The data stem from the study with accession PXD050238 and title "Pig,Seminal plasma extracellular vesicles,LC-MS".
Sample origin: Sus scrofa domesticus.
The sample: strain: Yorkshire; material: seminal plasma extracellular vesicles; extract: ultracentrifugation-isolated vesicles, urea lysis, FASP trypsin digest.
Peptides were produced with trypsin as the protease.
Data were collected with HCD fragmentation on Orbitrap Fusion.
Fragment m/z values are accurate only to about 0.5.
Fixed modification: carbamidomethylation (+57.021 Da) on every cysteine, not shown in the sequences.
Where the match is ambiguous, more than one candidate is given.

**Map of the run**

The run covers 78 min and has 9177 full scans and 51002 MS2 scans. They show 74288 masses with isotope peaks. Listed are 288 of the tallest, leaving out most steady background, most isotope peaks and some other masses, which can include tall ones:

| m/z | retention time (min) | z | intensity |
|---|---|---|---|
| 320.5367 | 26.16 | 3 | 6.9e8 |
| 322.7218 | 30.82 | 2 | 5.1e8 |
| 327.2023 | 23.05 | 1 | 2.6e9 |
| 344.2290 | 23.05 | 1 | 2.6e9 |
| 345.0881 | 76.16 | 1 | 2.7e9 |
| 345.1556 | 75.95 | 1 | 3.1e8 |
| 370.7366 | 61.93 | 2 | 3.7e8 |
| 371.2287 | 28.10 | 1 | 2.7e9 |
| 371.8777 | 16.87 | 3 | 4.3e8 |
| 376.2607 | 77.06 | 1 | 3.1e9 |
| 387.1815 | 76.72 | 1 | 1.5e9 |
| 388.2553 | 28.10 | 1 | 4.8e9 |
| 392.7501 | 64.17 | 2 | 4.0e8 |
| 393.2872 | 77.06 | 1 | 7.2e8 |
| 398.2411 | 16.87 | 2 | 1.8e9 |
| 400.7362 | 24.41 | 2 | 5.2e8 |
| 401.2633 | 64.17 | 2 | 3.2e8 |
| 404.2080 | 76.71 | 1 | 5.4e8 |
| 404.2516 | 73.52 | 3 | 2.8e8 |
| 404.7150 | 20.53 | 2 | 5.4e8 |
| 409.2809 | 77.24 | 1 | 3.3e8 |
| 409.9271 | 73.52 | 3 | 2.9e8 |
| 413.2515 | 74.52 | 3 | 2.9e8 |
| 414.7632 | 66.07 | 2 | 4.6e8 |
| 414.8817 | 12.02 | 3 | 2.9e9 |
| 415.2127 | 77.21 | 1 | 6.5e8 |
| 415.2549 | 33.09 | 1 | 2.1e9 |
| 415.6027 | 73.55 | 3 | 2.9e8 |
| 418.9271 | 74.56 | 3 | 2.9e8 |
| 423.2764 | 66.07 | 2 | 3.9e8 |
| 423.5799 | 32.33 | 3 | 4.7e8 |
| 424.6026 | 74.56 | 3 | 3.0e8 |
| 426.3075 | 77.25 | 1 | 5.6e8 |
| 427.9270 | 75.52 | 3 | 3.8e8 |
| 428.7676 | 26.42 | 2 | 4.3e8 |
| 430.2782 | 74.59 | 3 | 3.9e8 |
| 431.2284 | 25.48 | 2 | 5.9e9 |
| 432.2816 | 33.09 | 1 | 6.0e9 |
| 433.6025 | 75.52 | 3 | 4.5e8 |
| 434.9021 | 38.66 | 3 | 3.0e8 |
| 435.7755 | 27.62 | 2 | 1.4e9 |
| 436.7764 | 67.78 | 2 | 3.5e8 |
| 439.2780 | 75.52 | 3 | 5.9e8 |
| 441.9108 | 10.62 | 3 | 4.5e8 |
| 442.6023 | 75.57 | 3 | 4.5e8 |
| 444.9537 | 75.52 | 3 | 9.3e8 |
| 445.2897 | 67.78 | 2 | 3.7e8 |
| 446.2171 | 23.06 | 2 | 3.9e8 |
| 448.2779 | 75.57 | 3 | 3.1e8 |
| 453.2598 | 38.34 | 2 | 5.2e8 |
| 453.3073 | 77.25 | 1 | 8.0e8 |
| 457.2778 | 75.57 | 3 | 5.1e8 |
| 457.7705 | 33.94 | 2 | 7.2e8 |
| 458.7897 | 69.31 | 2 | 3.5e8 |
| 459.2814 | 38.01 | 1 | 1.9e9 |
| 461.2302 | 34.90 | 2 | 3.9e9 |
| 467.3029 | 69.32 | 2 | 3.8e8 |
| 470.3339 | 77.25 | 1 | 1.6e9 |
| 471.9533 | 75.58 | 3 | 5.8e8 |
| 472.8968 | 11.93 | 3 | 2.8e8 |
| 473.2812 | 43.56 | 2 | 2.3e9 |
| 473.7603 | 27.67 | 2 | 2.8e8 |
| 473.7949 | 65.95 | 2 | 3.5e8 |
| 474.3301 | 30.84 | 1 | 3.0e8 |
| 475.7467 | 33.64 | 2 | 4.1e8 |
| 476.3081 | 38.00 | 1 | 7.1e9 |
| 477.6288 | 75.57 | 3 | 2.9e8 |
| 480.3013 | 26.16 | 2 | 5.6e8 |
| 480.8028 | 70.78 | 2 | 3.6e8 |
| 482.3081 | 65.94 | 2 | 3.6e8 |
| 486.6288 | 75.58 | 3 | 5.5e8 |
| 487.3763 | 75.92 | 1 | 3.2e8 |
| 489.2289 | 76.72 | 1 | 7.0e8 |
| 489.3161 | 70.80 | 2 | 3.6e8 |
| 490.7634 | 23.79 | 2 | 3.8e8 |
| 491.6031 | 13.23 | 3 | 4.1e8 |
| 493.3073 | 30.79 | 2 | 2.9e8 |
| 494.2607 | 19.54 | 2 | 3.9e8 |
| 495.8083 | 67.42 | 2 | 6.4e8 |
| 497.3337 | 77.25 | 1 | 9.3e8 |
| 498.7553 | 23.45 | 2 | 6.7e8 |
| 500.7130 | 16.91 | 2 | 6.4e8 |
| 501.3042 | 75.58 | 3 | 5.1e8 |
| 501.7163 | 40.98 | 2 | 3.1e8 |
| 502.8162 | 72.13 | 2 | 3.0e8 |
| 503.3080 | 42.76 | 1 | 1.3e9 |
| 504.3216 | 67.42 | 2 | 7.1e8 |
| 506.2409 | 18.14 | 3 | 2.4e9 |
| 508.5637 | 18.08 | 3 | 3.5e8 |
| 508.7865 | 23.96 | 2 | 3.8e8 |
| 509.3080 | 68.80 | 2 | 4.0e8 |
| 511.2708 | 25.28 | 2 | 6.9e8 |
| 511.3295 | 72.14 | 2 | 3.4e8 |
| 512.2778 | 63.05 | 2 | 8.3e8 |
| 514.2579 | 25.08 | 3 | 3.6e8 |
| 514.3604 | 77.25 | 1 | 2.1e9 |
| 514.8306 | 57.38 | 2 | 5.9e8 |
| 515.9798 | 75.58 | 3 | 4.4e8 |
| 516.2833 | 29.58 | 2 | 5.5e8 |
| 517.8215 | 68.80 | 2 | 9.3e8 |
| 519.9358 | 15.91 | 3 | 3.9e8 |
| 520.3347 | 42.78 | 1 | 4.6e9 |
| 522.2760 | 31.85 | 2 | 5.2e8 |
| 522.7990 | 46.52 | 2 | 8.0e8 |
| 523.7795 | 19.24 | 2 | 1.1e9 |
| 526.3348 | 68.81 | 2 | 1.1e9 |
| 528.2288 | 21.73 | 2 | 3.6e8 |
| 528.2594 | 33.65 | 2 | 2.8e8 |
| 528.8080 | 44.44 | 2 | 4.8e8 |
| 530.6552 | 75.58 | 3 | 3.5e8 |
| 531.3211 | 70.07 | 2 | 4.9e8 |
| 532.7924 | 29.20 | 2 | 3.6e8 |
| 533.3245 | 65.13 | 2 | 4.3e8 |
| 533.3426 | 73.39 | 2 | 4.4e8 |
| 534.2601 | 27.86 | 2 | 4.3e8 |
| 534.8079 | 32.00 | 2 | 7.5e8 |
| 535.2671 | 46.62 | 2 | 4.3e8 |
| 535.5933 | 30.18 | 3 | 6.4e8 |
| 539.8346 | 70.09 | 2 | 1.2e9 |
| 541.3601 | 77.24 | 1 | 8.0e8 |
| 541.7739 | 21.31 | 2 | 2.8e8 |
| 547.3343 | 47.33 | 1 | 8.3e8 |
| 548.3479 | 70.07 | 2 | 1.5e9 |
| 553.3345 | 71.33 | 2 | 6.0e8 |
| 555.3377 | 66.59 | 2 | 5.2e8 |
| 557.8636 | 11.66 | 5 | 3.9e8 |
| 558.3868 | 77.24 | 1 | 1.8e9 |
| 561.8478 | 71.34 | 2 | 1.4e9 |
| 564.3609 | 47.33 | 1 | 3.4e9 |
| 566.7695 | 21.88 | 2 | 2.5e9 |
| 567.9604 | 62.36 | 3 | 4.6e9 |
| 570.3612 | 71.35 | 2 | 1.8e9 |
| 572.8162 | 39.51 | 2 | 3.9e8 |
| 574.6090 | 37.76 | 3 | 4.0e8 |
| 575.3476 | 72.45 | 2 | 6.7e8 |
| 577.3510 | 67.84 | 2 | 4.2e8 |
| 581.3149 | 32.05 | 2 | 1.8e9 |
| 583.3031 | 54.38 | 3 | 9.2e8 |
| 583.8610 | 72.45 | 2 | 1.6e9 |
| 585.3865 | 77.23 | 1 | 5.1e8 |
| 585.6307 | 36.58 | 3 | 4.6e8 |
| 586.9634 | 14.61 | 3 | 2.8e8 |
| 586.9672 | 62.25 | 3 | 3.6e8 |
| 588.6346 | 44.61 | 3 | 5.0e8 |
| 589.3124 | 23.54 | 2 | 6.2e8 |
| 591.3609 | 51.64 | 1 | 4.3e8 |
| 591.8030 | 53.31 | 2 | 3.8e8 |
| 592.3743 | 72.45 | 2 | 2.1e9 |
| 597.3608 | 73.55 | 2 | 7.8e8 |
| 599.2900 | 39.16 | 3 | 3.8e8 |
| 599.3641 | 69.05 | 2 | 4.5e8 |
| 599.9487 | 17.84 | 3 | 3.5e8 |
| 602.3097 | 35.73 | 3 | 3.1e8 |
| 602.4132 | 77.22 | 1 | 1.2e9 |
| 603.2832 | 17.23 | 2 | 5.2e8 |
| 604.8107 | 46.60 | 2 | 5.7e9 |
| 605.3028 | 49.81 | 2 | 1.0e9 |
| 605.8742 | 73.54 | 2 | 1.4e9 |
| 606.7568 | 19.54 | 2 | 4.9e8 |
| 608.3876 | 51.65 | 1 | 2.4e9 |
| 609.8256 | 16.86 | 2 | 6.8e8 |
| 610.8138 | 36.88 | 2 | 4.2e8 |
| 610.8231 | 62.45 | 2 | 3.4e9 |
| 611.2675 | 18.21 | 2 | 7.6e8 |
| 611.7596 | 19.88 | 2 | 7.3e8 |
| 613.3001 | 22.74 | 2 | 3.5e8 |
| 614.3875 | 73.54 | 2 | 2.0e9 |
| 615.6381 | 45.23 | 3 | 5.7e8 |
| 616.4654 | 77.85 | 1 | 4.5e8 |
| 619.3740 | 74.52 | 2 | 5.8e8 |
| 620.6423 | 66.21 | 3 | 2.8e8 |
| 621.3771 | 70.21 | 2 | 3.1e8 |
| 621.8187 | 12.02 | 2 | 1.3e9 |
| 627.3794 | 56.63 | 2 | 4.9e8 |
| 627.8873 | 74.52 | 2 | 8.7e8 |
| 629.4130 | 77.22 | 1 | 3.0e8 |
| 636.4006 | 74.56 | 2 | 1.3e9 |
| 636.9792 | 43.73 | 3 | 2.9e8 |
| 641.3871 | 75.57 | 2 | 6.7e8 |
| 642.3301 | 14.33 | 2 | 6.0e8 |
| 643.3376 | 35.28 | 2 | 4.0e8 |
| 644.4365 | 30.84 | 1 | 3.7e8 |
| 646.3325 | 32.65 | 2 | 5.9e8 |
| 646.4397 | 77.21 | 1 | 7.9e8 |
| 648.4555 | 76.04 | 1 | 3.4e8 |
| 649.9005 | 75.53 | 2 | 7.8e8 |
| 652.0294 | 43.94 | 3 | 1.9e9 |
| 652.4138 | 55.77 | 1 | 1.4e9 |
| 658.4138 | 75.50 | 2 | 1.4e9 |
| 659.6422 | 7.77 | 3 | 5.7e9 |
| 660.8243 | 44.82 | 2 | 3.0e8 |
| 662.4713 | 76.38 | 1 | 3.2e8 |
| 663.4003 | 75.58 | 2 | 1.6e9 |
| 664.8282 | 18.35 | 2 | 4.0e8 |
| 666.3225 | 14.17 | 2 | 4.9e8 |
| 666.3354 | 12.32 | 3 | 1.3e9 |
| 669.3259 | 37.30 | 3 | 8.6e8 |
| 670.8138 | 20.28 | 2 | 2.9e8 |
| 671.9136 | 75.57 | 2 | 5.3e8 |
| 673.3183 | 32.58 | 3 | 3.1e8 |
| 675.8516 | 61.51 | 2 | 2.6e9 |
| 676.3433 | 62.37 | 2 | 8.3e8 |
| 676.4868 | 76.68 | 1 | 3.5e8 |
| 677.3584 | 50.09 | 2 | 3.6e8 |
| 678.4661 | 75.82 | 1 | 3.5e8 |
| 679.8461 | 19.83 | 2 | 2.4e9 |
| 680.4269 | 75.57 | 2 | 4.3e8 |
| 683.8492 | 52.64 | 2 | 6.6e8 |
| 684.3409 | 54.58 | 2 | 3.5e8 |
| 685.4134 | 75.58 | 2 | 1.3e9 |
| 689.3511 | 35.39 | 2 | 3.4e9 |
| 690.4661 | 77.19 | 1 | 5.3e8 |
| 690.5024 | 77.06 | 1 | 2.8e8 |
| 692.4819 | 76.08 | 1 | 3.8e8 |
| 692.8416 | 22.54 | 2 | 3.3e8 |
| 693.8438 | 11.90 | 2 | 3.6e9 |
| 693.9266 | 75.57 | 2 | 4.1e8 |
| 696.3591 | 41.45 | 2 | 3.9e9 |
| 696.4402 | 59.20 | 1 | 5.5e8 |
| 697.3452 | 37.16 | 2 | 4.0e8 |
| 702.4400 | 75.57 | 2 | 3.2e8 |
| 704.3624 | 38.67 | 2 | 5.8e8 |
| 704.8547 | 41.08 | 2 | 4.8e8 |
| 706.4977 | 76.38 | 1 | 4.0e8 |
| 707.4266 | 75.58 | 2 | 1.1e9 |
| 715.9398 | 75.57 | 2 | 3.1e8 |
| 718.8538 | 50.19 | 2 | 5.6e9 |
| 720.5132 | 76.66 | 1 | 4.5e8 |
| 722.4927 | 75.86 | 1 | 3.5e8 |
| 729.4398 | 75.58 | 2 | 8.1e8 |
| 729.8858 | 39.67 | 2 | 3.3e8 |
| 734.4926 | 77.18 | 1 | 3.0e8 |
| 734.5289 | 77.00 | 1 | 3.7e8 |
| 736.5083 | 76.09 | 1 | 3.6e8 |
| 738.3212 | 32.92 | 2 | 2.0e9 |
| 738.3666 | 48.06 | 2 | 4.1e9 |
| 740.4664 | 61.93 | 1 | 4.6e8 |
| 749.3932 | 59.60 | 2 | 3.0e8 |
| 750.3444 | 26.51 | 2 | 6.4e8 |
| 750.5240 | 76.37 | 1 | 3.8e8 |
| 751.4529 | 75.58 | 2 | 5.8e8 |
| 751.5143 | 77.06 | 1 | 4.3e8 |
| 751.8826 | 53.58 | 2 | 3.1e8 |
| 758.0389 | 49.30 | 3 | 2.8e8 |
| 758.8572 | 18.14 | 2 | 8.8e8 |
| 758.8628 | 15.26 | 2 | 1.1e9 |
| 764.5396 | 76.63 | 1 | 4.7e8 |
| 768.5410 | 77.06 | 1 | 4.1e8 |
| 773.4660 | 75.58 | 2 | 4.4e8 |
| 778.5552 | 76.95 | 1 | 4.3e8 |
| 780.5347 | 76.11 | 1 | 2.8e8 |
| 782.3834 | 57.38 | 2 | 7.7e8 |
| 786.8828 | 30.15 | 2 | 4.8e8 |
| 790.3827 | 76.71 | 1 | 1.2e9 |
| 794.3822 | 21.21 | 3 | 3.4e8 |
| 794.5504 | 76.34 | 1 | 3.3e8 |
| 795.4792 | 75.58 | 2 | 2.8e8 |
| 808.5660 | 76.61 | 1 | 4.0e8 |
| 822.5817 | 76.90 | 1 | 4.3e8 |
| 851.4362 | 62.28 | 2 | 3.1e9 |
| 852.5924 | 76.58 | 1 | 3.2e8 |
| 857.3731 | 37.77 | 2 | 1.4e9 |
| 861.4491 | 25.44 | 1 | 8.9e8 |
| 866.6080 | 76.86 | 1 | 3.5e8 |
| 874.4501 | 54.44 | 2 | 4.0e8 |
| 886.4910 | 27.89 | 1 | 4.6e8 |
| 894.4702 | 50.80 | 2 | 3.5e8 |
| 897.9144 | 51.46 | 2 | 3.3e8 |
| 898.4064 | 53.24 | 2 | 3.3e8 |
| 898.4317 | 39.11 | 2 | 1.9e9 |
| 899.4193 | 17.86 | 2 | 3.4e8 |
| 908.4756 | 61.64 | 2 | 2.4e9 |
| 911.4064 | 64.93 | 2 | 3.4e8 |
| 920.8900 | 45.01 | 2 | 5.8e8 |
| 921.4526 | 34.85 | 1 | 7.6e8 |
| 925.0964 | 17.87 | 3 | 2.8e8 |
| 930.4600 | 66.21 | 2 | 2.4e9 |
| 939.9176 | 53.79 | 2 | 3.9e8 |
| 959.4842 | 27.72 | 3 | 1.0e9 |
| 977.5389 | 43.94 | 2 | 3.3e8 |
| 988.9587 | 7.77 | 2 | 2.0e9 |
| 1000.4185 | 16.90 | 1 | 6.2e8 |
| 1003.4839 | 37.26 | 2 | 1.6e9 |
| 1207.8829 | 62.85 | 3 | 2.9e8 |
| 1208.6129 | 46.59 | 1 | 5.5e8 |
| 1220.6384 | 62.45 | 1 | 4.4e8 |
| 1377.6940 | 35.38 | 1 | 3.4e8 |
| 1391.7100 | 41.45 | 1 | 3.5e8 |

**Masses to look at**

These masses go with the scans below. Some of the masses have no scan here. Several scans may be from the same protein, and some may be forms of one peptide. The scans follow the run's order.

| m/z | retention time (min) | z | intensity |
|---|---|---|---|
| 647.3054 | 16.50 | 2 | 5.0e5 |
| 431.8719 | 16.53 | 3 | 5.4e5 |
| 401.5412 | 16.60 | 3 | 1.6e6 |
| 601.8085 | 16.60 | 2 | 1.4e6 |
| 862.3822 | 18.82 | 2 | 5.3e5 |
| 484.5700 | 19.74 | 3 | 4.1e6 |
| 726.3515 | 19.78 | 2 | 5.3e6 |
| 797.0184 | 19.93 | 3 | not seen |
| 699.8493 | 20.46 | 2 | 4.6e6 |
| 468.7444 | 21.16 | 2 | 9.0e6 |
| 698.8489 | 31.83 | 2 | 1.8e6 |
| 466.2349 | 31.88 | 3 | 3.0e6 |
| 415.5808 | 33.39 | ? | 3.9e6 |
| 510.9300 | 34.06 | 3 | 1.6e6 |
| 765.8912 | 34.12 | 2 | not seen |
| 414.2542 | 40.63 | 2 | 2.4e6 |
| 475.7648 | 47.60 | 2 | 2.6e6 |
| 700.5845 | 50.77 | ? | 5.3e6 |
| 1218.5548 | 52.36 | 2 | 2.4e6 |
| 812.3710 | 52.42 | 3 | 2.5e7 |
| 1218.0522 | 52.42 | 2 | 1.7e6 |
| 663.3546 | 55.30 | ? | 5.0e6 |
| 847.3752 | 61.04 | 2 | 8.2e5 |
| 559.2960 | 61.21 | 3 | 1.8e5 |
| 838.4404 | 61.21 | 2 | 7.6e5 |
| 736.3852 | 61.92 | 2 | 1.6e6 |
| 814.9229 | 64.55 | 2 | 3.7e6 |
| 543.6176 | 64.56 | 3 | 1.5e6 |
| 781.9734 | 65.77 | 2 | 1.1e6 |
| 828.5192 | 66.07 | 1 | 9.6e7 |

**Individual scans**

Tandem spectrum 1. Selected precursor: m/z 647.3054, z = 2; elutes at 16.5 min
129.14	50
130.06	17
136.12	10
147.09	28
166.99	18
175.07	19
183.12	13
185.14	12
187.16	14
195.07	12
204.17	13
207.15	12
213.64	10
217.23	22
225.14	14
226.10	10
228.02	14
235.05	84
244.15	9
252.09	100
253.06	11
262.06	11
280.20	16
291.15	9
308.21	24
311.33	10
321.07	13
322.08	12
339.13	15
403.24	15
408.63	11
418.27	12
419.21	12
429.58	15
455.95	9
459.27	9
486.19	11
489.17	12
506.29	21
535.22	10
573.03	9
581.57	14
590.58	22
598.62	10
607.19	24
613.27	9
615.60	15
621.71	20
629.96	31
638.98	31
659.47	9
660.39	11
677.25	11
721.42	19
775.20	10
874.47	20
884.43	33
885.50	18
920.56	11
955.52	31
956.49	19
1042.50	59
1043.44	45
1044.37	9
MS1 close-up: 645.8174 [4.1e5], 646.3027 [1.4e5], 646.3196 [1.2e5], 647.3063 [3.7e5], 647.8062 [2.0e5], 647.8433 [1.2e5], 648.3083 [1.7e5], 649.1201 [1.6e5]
Fragment annotation: b2 (252.09) | b2-NH3 (235.05) | y9 (1042.50) | y9 isotope (1043.44) | y7 (884.43) | y8 (955.52) | y5 (607.19) | y10^2 (590.58) | y4 (506.29) | y1 (175.07) | y8 isotope (956.49) | y6 (721.42) | b3 (339.13) | b3-H2O (321.07) | y4-NH3 (489.17) | immonium Y (136.12)
Top hit: NHSAYNTPSFR
Probability correct: 99%

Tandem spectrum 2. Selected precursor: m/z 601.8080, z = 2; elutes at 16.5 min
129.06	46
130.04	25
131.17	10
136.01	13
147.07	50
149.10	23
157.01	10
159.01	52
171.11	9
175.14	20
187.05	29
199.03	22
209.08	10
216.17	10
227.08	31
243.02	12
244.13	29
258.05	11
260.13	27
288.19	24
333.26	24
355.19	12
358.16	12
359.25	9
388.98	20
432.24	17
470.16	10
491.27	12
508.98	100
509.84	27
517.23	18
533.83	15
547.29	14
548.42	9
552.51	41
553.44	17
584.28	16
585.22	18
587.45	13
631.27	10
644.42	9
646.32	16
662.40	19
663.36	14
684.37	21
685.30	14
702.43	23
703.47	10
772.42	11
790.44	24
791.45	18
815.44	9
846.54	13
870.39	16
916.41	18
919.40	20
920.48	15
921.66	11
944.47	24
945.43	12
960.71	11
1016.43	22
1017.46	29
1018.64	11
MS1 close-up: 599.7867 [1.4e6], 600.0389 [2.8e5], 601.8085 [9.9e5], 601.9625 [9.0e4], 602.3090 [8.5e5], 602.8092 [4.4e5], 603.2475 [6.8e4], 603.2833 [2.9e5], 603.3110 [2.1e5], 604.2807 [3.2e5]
Fragment annotation: y8^2 (508.98) | immonium W (159.01) | y1 (147.07) | y1-H2O (129.06) | y9^2 (552.51) | b2 (187.05) | y2 (333.26) | y6 (790.44) | y8 (1016.43) | y7 (919.40) | y5 (662.40) | y3 (432.24) | b8 (870.39) | y4 (547.29)
Top hit: VSPEKDDVWK
Probability correct: 99%

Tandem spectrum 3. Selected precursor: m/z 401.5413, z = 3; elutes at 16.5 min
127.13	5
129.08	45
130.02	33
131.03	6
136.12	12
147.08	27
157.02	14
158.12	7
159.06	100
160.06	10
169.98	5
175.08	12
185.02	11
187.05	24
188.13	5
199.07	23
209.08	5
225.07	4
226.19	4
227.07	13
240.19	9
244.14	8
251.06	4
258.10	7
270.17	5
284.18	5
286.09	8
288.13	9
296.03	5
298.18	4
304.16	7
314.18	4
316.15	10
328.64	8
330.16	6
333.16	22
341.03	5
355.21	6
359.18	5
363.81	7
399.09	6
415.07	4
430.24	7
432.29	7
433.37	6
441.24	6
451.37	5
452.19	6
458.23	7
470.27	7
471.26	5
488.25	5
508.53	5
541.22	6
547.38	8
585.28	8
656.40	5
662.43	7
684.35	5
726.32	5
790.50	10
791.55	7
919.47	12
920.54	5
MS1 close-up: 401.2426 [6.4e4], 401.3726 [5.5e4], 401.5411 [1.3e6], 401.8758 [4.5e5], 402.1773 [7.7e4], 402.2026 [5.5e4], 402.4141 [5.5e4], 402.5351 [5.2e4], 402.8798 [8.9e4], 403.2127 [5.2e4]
The same neutral mass as scan 2, in a different charge state and at about the same time. The peaks in common include that scan's b2, y1, y2, y3, y4, y5, y6 and y7.
Fragment annotation: immonium W (159.06) | y1-H2O (129.08) | y1 (147.08) | b2 (187.05) | y2 (333.16) | y7 (919.47) | y6 (790.50) | y2-NH3 (316.15) | y4 (547.38) | b6^2 (328.64) | y3 (432.29) | y5 (662.43) | y6 isotope (791.55) | b5 (541.22) | b6 (656.40) | y7 isotope (920.54) | b3 (284.18)
Top hit: VSPEKDDVWK
Probability correct: 99%

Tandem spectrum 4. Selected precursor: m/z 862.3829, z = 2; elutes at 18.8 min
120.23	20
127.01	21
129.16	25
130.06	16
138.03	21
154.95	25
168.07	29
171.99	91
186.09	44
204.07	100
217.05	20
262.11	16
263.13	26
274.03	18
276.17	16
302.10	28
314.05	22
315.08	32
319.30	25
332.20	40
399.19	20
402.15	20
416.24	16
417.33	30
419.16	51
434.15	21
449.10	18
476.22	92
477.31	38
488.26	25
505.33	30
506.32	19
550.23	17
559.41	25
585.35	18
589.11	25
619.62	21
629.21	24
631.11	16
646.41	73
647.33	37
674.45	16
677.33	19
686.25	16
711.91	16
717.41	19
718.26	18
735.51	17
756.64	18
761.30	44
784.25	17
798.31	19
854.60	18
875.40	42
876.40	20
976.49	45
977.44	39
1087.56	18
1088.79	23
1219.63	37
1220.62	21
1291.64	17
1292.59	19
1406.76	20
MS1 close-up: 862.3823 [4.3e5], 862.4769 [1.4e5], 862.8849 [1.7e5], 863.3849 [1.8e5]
Fragment annotation: y2 (204.07) | y5 (476.22) | b2 (171.99) | y7 (646.41) | y4 (419.16) | y10 (976.49) | y8 (761.30) | y2-H2O (186.09) | y9 (875.40) | y3 (332.20) | y5 isotope (477.31) | y7 isotope (647.33) | y12 (1219.63) | b4-NH3 (417.33) | b5 (505.33) | b3-NH3 (302.10) | b3 (319.30) | y1-H2O (129.16) | b5-NH3 (488.26) | b2-NH3 (154.95) | y6 (589.11) | y3-H2O (314.05) | b4 (434.15) | y12 isotope (1220.62) | y9 isotope (876.40) | immonium F (120.23) | y4-NH3 (402.15) | y11-NH3 (1087.56) | b4-H2O (416.24)
Top hit: GNFDADQTNDGLGSQGK
Probability correct: 99%

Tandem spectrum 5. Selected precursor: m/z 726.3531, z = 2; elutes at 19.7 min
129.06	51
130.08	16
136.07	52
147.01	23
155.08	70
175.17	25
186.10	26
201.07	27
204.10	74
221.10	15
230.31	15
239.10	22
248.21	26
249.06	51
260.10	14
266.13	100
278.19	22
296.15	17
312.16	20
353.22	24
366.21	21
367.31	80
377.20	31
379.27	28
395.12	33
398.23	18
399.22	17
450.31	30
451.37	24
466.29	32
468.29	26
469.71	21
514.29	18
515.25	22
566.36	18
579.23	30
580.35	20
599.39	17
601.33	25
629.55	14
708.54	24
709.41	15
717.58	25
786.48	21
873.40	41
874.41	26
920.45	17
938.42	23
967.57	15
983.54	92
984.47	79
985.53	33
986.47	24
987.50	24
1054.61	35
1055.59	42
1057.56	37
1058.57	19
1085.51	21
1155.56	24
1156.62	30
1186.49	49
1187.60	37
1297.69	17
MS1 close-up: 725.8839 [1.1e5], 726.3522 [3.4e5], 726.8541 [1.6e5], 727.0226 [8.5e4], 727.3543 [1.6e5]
Fragment annotation: b2 (266.13) | y3 or a3 (367.31) | y2 (204.10) | immonium Y (136.07) | b2-NH3 (249.06) | y1-H2O (129.06) | y11 (1186.49) | y8 (873.40) | y10 (1057.56) | y11 isotope (1187.60) | b3 (395.12) | b4 (466.29) | b3-H2O (377.20) | b5 (579.23) | b2-H2O (248.21) | y8 isotope (874.41) | y2-H2O (186.10) | y5 (601.33) | precursor-H2O^2 (717.58) | y9 (986.47) | y1 (147.01) | b9 (938.42) | y7 (786.48) | b10 (1085.51) | b9^2 (469.71) | y10 isotope (1058.57) | y4 (514.29) | b9-H2O (920.45)
Top hit: HQEALSGQSFYGK
Probability correct: 99%

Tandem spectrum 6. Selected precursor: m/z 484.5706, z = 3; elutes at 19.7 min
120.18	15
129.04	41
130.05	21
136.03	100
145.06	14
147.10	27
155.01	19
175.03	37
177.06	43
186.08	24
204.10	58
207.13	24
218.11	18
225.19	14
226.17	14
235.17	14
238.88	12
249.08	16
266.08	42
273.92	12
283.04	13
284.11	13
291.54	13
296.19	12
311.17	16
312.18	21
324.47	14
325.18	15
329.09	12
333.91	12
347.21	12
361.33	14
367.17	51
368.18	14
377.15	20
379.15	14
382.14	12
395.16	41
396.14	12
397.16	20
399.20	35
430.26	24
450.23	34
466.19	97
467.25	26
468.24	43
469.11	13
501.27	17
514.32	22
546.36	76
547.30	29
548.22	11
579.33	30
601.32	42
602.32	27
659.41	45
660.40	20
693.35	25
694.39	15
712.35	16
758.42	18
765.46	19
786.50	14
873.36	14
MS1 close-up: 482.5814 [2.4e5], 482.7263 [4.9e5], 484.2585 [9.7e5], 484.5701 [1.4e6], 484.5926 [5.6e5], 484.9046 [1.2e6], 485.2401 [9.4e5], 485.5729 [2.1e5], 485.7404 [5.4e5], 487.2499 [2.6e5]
Same neutral mass as scan 5, in a different charge state and at about the same time. Shared peaks include scan 5's b4, b5, y1, y2, y4, y5, y7 and y8.
Fragment annotation: immonium Y (136.03) | b4 (466.19) | y2 (204.10) | y3 (367.17) | b2 (266.08) | y5 (601.32) | b3 (395.16) | y1-H2O (129.04) | b5 (579.33) | y1 (147.10) | b4 isotope (467.25) | y2-H2O (186.08) | y4 (514.32) | b3-H2O (377.15) | b2-NH3 (249.08) | y6-NH3 (712.35) | immonium F (120.18) | y3 isotope (368.18) | y8 (873.36) | y7 (786.50) | b3 isotope (396.14) | b6^2 (333.91)
Top hit: HQEALSGQSFYGK
Probability correct: 99%

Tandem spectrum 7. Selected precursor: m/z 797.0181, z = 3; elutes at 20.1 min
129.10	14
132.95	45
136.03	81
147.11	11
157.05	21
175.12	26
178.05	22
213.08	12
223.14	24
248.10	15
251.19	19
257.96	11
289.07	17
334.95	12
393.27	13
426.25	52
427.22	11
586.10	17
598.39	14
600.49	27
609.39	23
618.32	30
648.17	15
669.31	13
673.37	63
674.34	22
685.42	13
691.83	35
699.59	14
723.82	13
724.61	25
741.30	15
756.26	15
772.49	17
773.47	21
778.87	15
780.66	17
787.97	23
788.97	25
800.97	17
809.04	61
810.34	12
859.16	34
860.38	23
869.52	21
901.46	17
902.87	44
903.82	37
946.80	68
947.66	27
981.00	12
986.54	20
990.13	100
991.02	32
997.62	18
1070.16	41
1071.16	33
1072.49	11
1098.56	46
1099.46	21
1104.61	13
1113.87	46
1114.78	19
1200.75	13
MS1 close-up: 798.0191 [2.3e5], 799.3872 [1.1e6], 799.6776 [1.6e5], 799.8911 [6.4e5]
Fragment annotation: immonium Y (136.03) | y6 (673.37) | b14^2 (809.04) | y4 (426.25) | b16^2 (902.87) | b15^2 (859.16) | y1 (175.12) | y6 isotope (674.34) | y1-H2O (157.05) | b9 (986.54) | y7 (772.49) | y5 (586.10) | y8 (901.46) | b6 (741.30) | a1 (129.10) | b7-H2O (810.34) | y4 isotope (427.22)
Top hit: RYSCSSSTGLTCQEVSCPPGR
Probability correct: 99%

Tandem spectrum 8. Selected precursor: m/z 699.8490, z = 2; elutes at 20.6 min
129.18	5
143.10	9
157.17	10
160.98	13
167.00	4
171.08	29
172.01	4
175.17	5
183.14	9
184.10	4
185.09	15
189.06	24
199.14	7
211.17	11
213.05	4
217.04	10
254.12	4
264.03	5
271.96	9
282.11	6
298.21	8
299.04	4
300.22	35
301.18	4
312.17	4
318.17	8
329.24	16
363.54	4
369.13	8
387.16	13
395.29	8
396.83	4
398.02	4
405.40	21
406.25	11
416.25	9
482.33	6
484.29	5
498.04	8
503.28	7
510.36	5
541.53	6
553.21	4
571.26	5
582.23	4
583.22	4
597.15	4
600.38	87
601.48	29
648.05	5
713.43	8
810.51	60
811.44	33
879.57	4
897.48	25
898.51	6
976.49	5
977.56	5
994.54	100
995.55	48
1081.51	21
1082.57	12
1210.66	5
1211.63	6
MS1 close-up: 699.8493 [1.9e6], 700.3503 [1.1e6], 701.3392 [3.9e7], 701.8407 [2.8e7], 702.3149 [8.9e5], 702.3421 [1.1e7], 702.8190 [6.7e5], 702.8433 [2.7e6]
Fragment annotation: y10 (994.54) | y6 (600.38) | y8 (810.51) | y10 isotope (995.55) | b3-H2O (300.22) | y8 isotope (811.44) | b2-H2O (171.08) | y6 isotope (601.48) | y9 (897.48) | b2 (189.06) | y11 (1081.51) | y3 (329.24) | b4-H2O (387.16) | a2 (160.98) | y11 isotope (1082.57) | y1-H2O (157.17) | y4 (416.25) | b3 (318.17) | y7 (713.43) | y10^2 (498.04) | y5 (503.28) | y9 isotope (898.51) | y11^2 (541.53) | y10-NH3 (977.56) | y12 (1210.66) | y1 (175.17) | b5-H2O (484.29) | b6-H2O (571.26) | y10-H2O (976.49) | y3-NH3 (312.17) | y6-NH3 (583.22) | y6-H2O (582.23) | y9-H2O (879.57)
Top hit: STESPSPLPSSPGR
Probability correct: 99%

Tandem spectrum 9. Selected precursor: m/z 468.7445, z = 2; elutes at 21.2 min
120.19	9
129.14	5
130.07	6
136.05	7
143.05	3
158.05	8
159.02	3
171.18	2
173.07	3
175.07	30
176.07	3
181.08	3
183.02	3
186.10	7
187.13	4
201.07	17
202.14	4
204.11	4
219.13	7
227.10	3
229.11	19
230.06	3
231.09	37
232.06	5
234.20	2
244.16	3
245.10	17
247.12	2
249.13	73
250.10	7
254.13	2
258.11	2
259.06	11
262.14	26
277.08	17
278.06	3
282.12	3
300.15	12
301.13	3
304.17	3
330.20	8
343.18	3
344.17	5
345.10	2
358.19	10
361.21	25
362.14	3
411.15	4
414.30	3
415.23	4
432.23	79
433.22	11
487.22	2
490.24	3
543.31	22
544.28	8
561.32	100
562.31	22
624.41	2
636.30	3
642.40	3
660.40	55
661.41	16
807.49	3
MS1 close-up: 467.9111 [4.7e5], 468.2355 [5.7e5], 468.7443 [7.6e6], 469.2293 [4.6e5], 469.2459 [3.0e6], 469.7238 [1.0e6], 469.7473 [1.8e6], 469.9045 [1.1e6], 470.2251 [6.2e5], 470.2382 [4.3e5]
Fragment annotation: y5 (561.32) | y4 (432.23) | a2 (249.13) | y6 (660.40) | y1 (175.07) | y2 (262.14) | y3 (361.21) | y5 isotope (562.31) | y5-H2O (543.31) | b2 (277.08) | y2-NH3 (245.10) | y6 isotope (661.41) | b2-H2O (259.06) | y4 isotope (433.22) | b3-H2O (358.19) | immonium F (120.19) | y1-NH3 (158.05) | y3-NH3 (344.17) | y4-NH3 (415.23) | y7 (807.49) | y4-H2O (414.30) | y6-H2O (642.40) | y3 isotope (362.14) | y3-H2O (343.18) | y2-H2O (244.16) | b4-H2O (487.22)
Top hit: EFVEAVSR
Probability correct: 99%

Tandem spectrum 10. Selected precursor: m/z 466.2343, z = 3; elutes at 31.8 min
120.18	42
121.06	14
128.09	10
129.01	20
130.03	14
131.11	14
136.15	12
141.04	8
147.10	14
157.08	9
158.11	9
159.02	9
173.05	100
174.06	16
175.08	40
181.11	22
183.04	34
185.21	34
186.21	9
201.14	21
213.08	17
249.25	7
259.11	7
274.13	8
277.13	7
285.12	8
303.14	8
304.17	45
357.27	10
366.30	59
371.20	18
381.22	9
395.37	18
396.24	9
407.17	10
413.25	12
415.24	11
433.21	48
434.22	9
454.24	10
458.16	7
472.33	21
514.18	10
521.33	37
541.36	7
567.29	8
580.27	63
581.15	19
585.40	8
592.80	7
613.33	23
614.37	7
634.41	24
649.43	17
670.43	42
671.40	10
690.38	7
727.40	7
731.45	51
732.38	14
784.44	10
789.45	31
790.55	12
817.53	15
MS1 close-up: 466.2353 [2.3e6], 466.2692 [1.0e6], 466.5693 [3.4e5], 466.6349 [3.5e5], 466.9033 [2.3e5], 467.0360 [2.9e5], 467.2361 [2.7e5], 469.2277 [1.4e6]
Fragment annotation: y4 (580.27) | y3 (433.21) | y2 (304.17) | immonium F (120.18) | b6 (670.43) | y1 (175.08) | a2 (185.21) | b5 (613.33) | y4 isotope (581.15) | b2 (213.08) | y10^2 (649.43) | b7 (817.53) | y3-H2O (415.24) | y6 (784.44) | b6 isotope (671.40) | y3 isotope (434.22) | y1-NH3 (158.11) | y1-H2O (157.08) | y9^2 (592.80) | b5 isotope (614.37) | y5 (727.40)
Top hit: VLREDGFFEER
Probability correct: 99%

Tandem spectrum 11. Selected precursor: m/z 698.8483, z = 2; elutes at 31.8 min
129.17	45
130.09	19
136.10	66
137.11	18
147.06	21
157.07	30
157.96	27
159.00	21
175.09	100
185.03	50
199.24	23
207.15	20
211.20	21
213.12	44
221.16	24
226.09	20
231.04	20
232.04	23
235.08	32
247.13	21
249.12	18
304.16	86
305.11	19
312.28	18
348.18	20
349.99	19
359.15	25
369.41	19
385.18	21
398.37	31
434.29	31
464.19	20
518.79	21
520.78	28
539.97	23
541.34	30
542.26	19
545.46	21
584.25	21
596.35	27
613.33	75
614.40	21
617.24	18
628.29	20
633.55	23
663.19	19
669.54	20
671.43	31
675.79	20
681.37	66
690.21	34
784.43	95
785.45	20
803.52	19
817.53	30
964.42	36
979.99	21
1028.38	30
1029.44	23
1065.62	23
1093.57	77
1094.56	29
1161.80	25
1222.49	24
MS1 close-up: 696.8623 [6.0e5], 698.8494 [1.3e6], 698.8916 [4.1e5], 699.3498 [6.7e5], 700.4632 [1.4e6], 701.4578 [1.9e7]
The same neutral mass as scan 10, at another charge and at about the same time. Recurring here: that scan's b2, b5, b7, y1, y2 and y6.
Fragment annotation: y1 (175.09) | y6 (784.43) | y2 (304.16) | b9 (1093.57) | b5 (613.33) | a2 (185.03) | b2 (213.12) | b8 (964.42) | precursor-H2O^2 (690.21) | y1-H2O (157.07) | y8 (1028.38) | b7 (817.53) | b9 isotope (1094.56) | b5-NH3 (596.35) | b10 (1222.49) | y8 isotope (1029.44) | b5 isotope (614.40) | y6 isotope (785.45)
Top hit: VLREDGFFEER
Probability correct: 99%

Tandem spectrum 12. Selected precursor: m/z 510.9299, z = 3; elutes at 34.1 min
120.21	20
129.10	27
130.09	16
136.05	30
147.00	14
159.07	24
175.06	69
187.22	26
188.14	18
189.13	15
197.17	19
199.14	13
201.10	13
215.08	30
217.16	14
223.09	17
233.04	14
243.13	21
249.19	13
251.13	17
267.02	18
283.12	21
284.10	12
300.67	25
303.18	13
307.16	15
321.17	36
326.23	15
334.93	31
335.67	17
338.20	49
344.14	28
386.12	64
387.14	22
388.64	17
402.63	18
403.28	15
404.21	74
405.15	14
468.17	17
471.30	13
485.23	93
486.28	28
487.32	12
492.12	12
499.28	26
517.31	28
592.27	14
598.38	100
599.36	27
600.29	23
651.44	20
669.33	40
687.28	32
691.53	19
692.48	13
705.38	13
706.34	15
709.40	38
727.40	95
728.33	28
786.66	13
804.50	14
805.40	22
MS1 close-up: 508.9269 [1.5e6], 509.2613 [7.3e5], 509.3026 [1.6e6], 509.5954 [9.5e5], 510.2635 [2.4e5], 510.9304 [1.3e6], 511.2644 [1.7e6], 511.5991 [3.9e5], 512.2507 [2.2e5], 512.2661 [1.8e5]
Fragment annotation: y4 (598.38) | y5 (727.40) | y3 (485.23) | b3 (404.21) | y1 (175.06) | y2 (338.20) | y5-H2O (709.40) | y2-NH3 (321.17) | immonium Y (136.05) | y5 isotope (728.33) | y3 isotope (486.28) | b4 (517.31) | y4 isotope (599.36) | immonium F (120.21) | b7^2 (402.63) | b3 isotope (405.15) | b7 (804.50) | b6 (705.38)
Top hit: EHHITSVELFYR
Probability correct: 99%

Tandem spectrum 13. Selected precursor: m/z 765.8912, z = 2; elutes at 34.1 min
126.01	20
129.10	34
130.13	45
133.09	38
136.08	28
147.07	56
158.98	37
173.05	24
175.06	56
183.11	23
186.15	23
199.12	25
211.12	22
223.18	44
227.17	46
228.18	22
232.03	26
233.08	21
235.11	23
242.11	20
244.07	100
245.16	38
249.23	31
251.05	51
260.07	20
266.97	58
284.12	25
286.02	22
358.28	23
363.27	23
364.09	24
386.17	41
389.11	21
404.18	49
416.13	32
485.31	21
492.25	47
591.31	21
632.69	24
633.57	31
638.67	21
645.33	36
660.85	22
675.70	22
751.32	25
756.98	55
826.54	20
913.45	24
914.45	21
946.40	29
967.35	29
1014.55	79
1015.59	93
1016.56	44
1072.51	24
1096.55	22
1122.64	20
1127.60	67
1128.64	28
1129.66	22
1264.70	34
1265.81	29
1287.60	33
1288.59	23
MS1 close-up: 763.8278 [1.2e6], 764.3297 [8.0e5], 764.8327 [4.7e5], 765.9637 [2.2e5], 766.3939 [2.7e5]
The same neutral mass as scan 12, at another charge and at about the same time. Recurring here: that scan's b3, y1 and y3.
Fragment annotation: y8 (1014.55) | y9 (1127.60) | b2 (266.97) | y1 (175.06) | precursor-H2O^2 (756.98) | b3 (404.18) | b3-H2O (386.17) | y10 (1264.70) | y10 isotope (1265.81) | immonium Y (136.08) | y9 isotope (1128.64) | y7 (913.45) | y3 (485.31) | y6 (826.54)
Top hit: EHHITSVELFYR
Probability correct: 99%

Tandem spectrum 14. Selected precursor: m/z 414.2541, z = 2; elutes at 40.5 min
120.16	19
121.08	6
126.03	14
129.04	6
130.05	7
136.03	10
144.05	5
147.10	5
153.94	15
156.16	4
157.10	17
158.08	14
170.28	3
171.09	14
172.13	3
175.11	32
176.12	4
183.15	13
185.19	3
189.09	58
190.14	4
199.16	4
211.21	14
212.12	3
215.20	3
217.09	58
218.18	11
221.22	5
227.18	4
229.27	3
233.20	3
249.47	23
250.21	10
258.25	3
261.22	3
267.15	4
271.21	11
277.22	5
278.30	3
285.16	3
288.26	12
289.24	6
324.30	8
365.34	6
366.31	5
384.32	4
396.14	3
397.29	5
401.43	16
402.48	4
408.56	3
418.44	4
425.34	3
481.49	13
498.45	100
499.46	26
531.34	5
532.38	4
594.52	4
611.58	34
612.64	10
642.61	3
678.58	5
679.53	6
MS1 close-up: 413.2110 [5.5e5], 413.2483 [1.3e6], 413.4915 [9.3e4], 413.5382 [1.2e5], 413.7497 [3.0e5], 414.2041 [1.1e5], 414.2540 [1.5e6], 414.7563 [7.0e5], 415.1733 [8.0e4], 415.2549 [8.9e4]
Fragment annotation: y4 (498.45) | b2 (217.09) | a2 (189.09) | y5 (611.58) | y1 (175.11) | y4 isotope (499.46) | y1-H2O (157.10) | y3 (401.43) | y2 (288.26) | y2-NH3 (271.21) | y5 isotope (612.64) | y3 isotope (402.48) | y3-NH3 (384.32) | b2-H2O (199.16) | y5-NH3 (594.52)
Top hit: SELPLLR
Probability correct: 99%

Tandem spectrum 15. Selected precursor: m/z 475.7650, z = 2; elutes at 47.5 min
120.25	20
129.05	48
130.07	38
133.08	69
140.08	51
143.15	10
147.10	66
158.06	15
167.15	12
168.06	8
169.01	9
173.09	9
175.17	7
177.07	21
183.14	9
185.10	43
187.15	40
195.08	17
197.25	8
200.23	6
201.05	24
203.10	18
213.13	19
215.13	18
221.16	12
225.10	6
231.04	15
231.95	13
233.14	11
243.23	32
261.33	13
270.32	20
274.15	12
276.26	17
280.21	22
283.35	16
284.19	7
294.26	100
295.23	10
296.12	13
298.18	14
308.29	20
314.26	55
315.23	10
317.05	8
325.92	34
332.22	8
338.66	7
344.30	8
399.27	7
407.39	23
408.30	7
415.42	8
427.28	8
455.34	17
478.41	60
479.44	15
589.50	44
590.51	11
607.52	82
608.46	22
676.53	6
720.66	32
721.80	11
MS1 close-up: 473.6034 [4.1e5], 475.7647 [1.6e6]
Fragment annotation: y2 (294.26) | y5 (607.52) | y1 (147.10) | y4 (478.41) | y6 (720.66) | y3 (407.39) | y5 isotope (608.46) | immonium F (120.25) | b2-H2O (213.13) | a2 (203.10) | b4-H2O (455.34) | y2-H2O (276.26) | b2 (231.04) | y4 isotope (479.44) | y6 isotope (721.80) | b3 (344.30) | y3 isotope (408.30)
Top hit: ETIEALFK
Probability correct: 99%

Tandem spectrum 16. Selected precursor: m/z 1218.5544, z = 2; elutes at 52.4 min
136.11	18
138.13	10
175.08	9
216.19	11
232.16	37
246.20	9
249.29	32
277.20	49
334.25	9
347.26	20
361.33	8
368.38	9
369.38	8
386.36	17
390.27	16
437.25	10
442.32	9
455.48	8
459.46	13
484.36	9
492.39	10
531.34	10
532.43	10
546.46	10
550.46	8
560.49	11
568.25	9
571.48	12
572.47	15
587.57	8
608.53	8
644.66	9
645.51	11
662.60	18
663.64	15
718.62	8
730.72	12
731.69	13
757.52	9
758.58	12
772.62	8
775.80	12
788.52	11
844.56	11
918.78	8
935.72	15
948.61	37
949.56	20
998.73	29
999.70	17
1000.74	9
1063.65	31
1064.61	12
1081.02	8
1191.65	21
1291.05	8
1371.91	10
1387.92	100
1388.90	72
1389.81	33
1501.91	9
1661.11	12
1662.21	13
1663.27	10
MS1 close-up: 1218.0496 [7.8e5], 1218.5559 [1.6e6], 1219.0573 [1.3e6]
Fragment annotation: y12 (1387.92) | y12 isotope (1388.90) | b2 (277.20) | y8 (948.61) | y2 (232.16) | a2 (249.29) | y9 (1063.65) | y10 (1191.65) | y3 (347.26) | y8 isotope (949.56) | b6 (662.60) | b3 (390.27) | b8 (935.72) | b4-H2O (459.46) | y6 (731.69) | y14 isotope (1662.21) | b7 (775.80) | y5 (571.48) | y9 isotope (1064.61) | y14 (1661.11) | b7-NH3 (758.58) | y7 (788.52) | b6-NH3 (645.51) | b6-H2O (644.66) | y4 (484.36) | b7-H2O (757.52) | b8-NH3 (918.78) | b5-H2O (587.57)
Top hit: YLLSQGICIPVQDCGCSHDGR as its M+1 isotope
Probability correct: 99%

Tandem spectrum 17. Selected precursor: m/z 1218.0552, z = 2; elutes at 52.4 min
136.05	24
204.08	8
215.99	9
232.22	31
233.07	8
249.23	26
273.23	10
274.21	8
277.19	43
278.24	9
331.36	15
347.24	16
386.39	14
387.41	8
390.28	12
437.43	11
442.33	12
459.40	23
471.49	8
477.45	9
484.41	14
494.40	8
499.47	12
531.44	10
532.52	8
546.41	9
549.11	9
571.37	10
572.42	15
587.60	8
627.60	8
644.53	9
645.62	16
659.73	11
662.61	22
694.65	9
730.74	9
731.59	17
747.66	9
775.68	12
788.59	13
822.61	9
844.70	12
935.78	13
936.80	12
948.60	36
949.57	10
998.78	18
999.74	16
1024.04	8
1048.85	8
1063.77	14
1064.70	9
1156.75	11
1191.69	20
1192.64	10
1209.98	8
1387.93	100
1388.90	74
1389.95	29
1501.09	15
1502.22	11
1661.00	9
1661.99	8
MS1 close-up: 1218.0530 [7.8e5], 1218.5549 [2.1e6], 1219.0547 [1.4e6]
Fragment annotation: y12 (1387.93) | y12 isotope (1388.90) | b2 (277.19) | y8 (948.60) | y2 (232.22) | a2 (249.23) | b4-H2O (459.40) | b6 (662.61) | y10 (1191.69) | y6 (731.59) | y3 (347.24) | b6-NH3 (645.62) | y13 (1501.09) | y4 (484.41) | y9 (1063.77) | y7 (788.59) | b8 (935.78) | b3 (390.28) | b7 (775.68) | y13 isotope (1502.22) | y8 isotope (949.57) | y5 (571.37) | y10 isotope (1192.64) | y14 (1661.00) | b6-H2O (644.53) | y12^2 (694.65) | y9 isotope (1064.70) | b4 (477.45) | a7 (747.66) | y14 isotope (1661.99) | b9 (1048.85) | b5-H2O (587.60)
Top hit: YLLSQGICIPVQDCGCSHDGR
Probability correct: 99%

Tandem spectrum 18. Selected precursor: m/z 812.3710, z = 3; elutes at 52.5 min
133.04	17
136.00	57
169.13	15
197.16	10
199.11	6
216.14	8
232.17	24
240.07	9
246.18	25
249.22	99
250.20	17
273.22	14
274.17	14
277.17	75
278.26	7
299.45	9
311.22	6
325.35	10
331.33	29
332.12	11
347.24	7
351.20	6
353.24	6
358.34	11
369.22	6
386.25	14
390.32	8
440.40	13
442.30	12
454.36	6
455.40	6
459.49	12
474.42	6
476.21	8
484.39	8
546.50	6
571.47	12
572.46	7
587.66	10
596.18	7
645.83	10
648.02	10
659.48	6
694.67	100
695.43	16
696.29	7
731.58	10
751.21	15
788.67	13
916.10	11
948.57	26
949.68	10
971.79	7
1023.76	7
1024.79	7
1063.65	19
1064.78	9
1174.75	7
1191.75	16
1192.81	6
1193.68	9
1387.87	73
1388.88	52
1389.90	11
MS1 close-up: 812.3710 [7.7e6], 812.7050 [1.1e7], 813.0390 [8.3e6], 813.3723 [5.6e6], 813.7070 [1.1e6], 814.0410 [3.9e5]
The same neutral mass as scan 17, at another charge and at about the same time. Recurring here: scan 17's y5, y6, y7, y8, y9, y10, y12 and y12^2.
Fragment annotation: y12^2 (694.67) | a2 (249.22) | b2 (277.17) | y12 (1387.87) | immonium Y (136.00) | y12 isotope (1388.88) | y8 (948.57) | y2 (232.17) | y9 (1063.65) | y10 (1191.75) | y13^2 (751.21) | y7 (788.67) | b4-H2O (459.49) | y5 (571.47) | y16^2 (916.10) | y6 (731.58) | y11^2 (645.83) | y8 isotope (949.68) | y10-H2O^2 or b5-H2O (587.66) | y9 isotope (1064.78) | b3 (390.32) | y4 (484.39) | y18^2 (1023.76) | y3 (347.24) | y10 isotope (1192.81)
Top hit: YLLSQGICIPVQDCGCSHDGR
Probability correct: 99%

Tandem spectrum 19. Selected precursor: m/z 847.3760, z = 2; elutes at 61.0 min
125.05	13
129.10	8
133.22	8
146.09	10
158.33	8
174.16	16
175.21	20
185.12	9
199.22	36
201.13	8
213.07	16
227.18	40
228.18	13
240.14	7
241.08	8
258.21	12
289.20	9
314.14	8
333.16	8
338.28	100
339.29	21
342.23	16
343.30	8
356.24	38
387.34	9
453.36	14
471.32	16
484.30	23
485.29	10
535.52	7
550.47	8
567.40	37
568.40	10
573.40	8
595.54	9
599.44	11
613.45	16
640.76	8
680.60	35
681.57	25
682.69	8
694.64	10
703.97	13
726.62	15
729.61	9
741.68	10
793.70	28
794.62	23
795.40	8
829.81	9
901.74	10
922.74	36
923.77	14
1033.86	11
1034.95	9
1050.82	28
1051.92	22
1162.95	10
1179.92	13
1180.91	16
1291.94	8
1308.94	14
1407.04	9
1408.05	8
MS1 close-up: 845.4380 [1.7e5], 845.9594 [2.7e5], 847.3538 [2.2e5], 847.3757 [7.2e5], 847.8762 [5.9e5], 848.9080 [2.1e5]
Fragment annotation: y2 (338.28) | y4 (567.40) | y7 (922.74) | y5 (680.60) | y8 (1050.82) | y6 (793.70) | y8 isotope (1051.92) | y1 (175.21) | b1 (174.16) | y3 (453.36) | y7 isotope (923.77) | y10 (1308.94) | y9 (1179.92) | y4 isotope (568.40) | b7 (901.74) | a1 (146.09) | b2 (289.20) | y4-NH3 (550.47) | y1-NH3 (158.33) | y10-NH3 (1291.94)
Top hit: [+42.0106]-MDPEEQELLNDYR
Probability correct: 99%

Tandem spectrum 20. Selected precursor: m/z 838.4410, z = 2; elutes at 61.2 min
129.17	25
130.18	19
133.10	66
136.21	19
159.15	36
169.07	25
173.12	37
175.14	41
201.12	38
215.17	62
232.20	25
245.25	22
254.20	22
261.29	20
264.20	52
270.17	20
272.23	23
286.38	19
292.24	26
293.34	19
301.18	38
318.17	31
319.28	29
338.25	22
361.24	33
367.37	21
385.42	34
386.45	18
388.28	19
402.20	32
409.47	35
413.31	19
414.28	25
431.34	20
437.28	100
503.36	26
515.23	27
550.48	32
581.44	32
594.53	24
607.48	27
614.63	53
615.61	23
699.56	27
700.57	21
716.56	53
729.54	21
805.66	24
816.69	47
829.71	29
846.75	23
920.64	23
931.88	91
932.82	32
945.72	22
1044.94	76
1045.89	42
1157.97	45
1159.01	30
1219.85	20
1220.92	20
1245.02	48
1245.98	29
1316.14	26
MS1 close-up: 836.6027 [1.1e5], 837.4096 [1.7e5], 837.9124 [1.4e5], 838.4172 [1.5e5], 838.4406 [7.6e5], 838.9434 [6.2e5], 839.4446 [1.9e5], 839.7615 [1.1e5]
Fragment annotation: y8 (931.88) | y9 (1044.94) | y5 (614.63) | y11 (1245.02) | y7 (816.69) | y10 (1157.97) | y9 isotope (1045.89) | y1 (175.14) | b2 (201.12) | a2 (173.12) | b3 (361.24) | y8 isotope (932.82) | y3 (402.20) | y10 isotope (1159.01) | y11 isotope (1245.98) | precursor-H2O^2 (829.71) | y12 (1316.14) | b4-H2O (414.28) | y5 isotope (615.61) | y6 (729.54) | y2-NH3 (286.38)
Top hit: SLCASLLDSN[+0.9840]VLVQR
Probability correct: 98%

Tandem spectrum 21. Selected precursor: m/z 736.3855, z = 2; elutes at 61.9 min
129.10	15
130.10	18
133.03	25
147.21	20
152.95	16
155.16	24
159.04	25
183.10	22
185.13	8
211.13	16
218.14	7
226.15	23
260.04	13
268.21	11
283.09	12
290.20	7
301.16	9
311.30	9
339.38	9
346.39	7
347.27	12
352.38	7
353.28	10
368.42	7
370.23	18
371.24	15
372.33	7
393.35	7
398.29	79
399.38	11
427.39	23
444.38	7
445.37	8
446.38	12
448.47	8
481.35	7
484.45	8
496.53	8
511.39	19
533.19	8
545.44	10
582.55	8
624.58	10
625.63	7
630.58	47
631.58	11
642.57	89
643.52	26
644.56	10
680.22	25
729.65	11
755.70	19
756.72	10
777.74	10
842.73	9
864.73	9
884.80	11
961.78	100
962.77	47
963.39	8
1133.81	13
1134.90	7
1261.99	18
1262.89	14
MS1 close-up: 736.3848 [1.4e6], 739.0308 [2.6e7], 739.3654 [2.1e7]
Fragment annotation: y8 (961.78) | y5 (630.58) | y8 isotope (962.77) | y13^2 (680.22) | immonium W (159.04) | a2 (183.10) | y1 (147.21) | b6 (511.39) | y12 (1261.99) | b2 (211.13) | y1-H2O (129.10) | y12 isotope (1262.89) | y10 (1133.81) | y3 (446.38) | y5 isotope (631.58) | b3 (268.21) | y6 (777.74) | b9 (842.73) | a4 (311.30) | y7 (864.73) | b4 (339.38) | y4 (533.19) | y10 isotope (1134.90) | a5 (368.42) | y8^2 (481.35)
Top hit: LPGAGDPSFPSWLK
Probability correct: 99%

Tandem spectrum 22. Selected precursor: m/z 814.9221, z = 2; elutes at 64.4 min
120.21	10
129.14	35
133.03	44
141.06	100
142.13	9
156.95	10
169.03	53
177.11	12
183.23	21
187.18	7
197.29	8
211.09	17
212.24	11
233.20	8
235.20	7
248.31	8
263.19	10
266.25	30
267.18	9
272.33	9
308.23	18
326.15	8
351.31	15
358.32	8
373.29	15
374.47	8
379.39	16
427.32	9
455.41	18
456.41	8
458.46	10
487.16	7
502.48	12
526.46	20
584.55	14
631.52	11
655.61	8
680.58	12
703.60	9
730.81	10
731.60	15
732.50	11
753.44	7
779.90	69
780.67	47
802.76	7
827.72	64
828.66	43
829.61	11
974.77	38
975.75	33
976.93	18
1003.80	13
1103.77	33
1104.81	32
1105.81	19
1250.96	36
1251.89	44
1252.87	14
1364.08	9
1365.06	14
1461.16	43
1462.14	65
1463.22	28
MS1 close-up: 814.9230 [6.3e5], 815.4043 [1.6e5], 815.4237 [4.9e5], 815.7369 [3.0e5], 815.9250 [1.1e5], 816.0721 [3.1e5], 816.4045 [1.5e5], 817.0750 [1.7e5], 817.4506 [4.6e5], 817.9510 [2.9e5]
Fragment annotation: y13^2 (779.90) | y7 (827.72) | b2 (169.03) | y12 (1461.16) | y7 isotope (828.66) | y8 (974.77) | y10 (1250.96) | y9 (1103.77) | b3 (266.25) | b5 (526.46) | b4 (379.39) | y3 (373.29) | y4 (502.48) | y5 (631.52) | immonium F (120.21) | y11 (1364.08) | y2 (272.33) | b6 (655.61) | b3-H2O (248.31) | b7 (802.76)
Top hit: APPLFEFPVEETPR
Probability correct: 99%

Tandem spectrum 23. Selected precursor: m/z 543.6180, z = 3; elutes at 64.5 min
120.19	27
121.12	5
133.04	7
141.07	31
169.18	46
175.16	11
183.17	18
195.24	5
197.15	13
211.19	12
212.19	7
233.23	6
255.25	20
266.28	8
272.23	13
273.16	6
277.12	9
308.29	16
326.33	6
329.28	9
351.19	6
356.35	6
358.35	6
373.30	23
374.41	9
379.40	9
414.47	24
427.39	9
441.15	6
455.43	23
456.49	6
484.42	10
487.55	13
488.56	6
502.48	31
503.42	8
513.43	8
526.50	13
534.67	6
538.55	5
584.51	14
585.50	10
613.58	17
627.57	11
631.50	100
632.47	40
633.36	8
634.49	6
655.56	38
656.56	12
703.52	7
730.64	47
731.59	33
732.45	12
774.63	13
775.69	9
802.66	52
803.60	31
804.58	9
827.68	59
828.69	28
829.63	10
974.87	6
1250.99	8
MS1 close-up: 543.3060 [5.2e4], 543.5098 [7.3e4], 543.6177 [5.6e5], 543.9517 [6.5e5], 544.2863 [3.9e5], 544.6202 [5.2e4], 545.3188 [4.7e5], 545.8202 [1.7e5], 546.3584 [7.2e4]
The same neutral mass as scan 22, at another charge and at about the same time. Shared peaks include that scan's b7, y2, y3, y4, y5, y7, y8 and y10.
Fragment annotation: y5 (631.50) | y7 (827.68) | b7 (802.66) | y6 (730.64) | b2 (169.18) | y5 isotope (632.47) | b6 (655.56) | y4 (502.48) | b7 isotope (803.60) | a2 (141.07) | y7 isotope (828.69) | immonium F (120.19) | y7^2 (414.47) | y3 (373.30) | y2-NH3 (255.25) | y5-H2O (613.58) | y2 (272.23) | b5 (526.50) | b6 isotope (656.56) | y1 (175.16) | a6 (627.57) | y4-H2O (484.42) | b4 (379.40) | y4 isotope (503.42) | y10 (1250.99) | b3 (266.28) | y3-NH3 (356.35) | y8 (974.87)
Top hit: APPLFEFPVEETPR
Probability correct: 99%

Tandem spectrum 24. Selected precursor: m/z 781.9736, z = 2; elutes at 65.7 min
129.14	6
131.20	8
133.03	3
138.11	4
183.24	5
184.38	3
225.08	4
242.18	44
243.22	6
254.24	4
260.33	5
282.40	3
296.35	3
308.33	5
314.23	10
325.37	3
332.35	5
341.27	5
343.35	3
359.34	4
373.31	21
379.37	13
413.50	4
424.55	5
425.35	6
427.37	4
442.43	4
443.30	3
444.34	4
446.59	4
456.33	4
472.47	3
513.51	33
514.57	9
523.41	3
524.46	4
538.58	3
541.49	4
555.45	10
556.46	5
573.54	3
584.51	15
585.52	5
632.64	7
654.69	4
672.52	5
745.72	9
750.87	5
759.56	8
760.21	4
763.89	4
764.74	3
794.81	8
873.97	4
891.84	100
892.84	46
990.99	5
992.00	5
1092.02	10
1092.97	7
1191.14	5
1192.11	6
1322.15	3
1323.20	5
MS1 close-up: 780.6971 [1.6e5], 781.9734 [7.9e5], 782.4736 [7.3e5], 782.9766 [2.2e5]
Fragment annotation: y9 (891.84) | y9 isotope (892.84) | b2 (242.18) | y5 (513.51) | b3 (373.31) | y6 (584.51) | b5-H2O (555.45) | y11 (1092.02) | y5 isotope (514.57) | y8 (794.81) | y11 isotope (1092.97) | b6 (672.52) | y2 (260.33) | y6 isotope (585.52) | a4 (444.34) | b6-H2O (654.69) | y9^2 (446.59) | y3 (359.34) | b5 (573.54) | b4 (472.47)
Top hit: LQMVTVPPIAPGVLK
Probability correct: 99%

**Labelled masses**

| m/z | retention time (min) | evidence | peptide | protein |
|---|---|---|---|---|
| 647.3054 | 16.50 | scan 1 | NHSAYNTPSFR | DOPEY2 |
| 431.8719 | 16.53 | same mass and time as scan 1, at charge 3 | NHSAYNTPSFR | DOPEY2 |
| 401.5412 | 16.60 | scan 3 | VSPEKDDVWK | DOPEY2 |
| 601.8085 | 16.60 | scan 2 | VSPEKDDVWK | DOPEY2 |
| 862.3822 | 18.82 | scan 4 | GNFDADQTNDGLGSQGK | FCGBP |
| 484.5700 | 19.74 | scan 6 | HQEALSGQSFYGK | DOPEY2 |
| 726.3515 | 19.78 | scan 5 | HQEALSGQSFYGK | DOPEY2 |
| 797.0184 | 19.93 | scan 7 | RYSCSSSTGLTCQEVSCPPGR | FCGBP |
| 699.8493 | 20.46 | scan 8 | STESPSPLPSSPGR | DOPEY2 |
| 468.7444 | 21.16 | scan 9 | EFVEAVSR | DOPEY2 |
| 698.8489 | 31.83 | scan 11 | VLREDGFFEER | DOPEY2 |
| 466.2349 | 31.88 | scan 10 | VLREDGFFEER | DOPEY2 |
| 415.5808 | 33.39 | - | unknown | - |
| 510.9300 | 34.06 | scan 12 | EHHITSVELFYR | DOPEY2 |
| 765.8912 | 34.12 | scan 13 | EHHITSVELFYR | DOPEY2 |
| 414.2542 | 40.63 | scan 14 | SELPLLR | DOPEY2 |
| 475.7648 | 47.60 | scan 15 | ETIEALFK | DOPEY2 |
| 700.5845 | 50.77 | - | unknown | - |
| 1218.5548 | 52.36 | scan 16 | YLLSQGICIPVQDCGCSHDGR as its M+1 isotope | FCGBP |
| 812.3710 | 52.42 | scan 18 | YLLSQGICIPVQDCGCSHDGR | FCGBP |
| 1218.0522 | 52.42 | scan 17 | YLLSQGICIPVQDCGCSHDGR | FCGBP |
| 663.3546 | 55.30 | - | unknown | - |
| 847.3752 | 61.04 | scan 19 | [+42.0106]-MDPEEQELLNDYR | DOPEY2 |
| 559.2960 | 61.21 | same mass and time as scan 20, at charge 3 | SLCASLLDSN[+0.9840]VLVQR | DOPEY2 |
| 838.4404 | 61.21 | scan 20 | SLCASLLDSN[+0.9840]VLVQR | DOPEY2 |
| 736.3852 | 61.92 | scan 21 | LPGAGDPSFPSWLK | DOPEY2 |
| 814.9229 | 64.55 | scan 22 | APPLFEFPVEETPR | DOPEY2 |
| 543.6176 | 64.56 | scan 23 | APPLFEFPVEETPR | DOPEY2 |
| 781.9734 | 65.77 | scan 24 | LQMVTVPPIAPGVLK | DOPEY2 |
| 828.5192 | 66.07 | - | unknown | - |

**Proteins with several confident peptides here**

- Scans 1, 2, 3, 5, 6, 8, 9, 10, 11, 12, 13, 14, 15, 19, 20, 21, 22, 23 and 24: 14 peptides of Dopey family member 2 (DOPEY2, A0A0B8RTR8). These scans cover residues 1-13, 230-244, 609-618, 711-724, 782-795, 850-864, 890-901, 1210-1217, 1248-1255, 1276-1288, 1403-1413, 1930-1940, 2218-2224 and 2257-2270 of its 2289 residues.
- Scans 4, 7, 16, 17 and 18: 3 peptides of Fc gamma binding protein (FCGBP, A0A8D1ZJ65). These scans cover residues 2315-2335, 2351-2371 and 2527-2543 of its 2559 residues.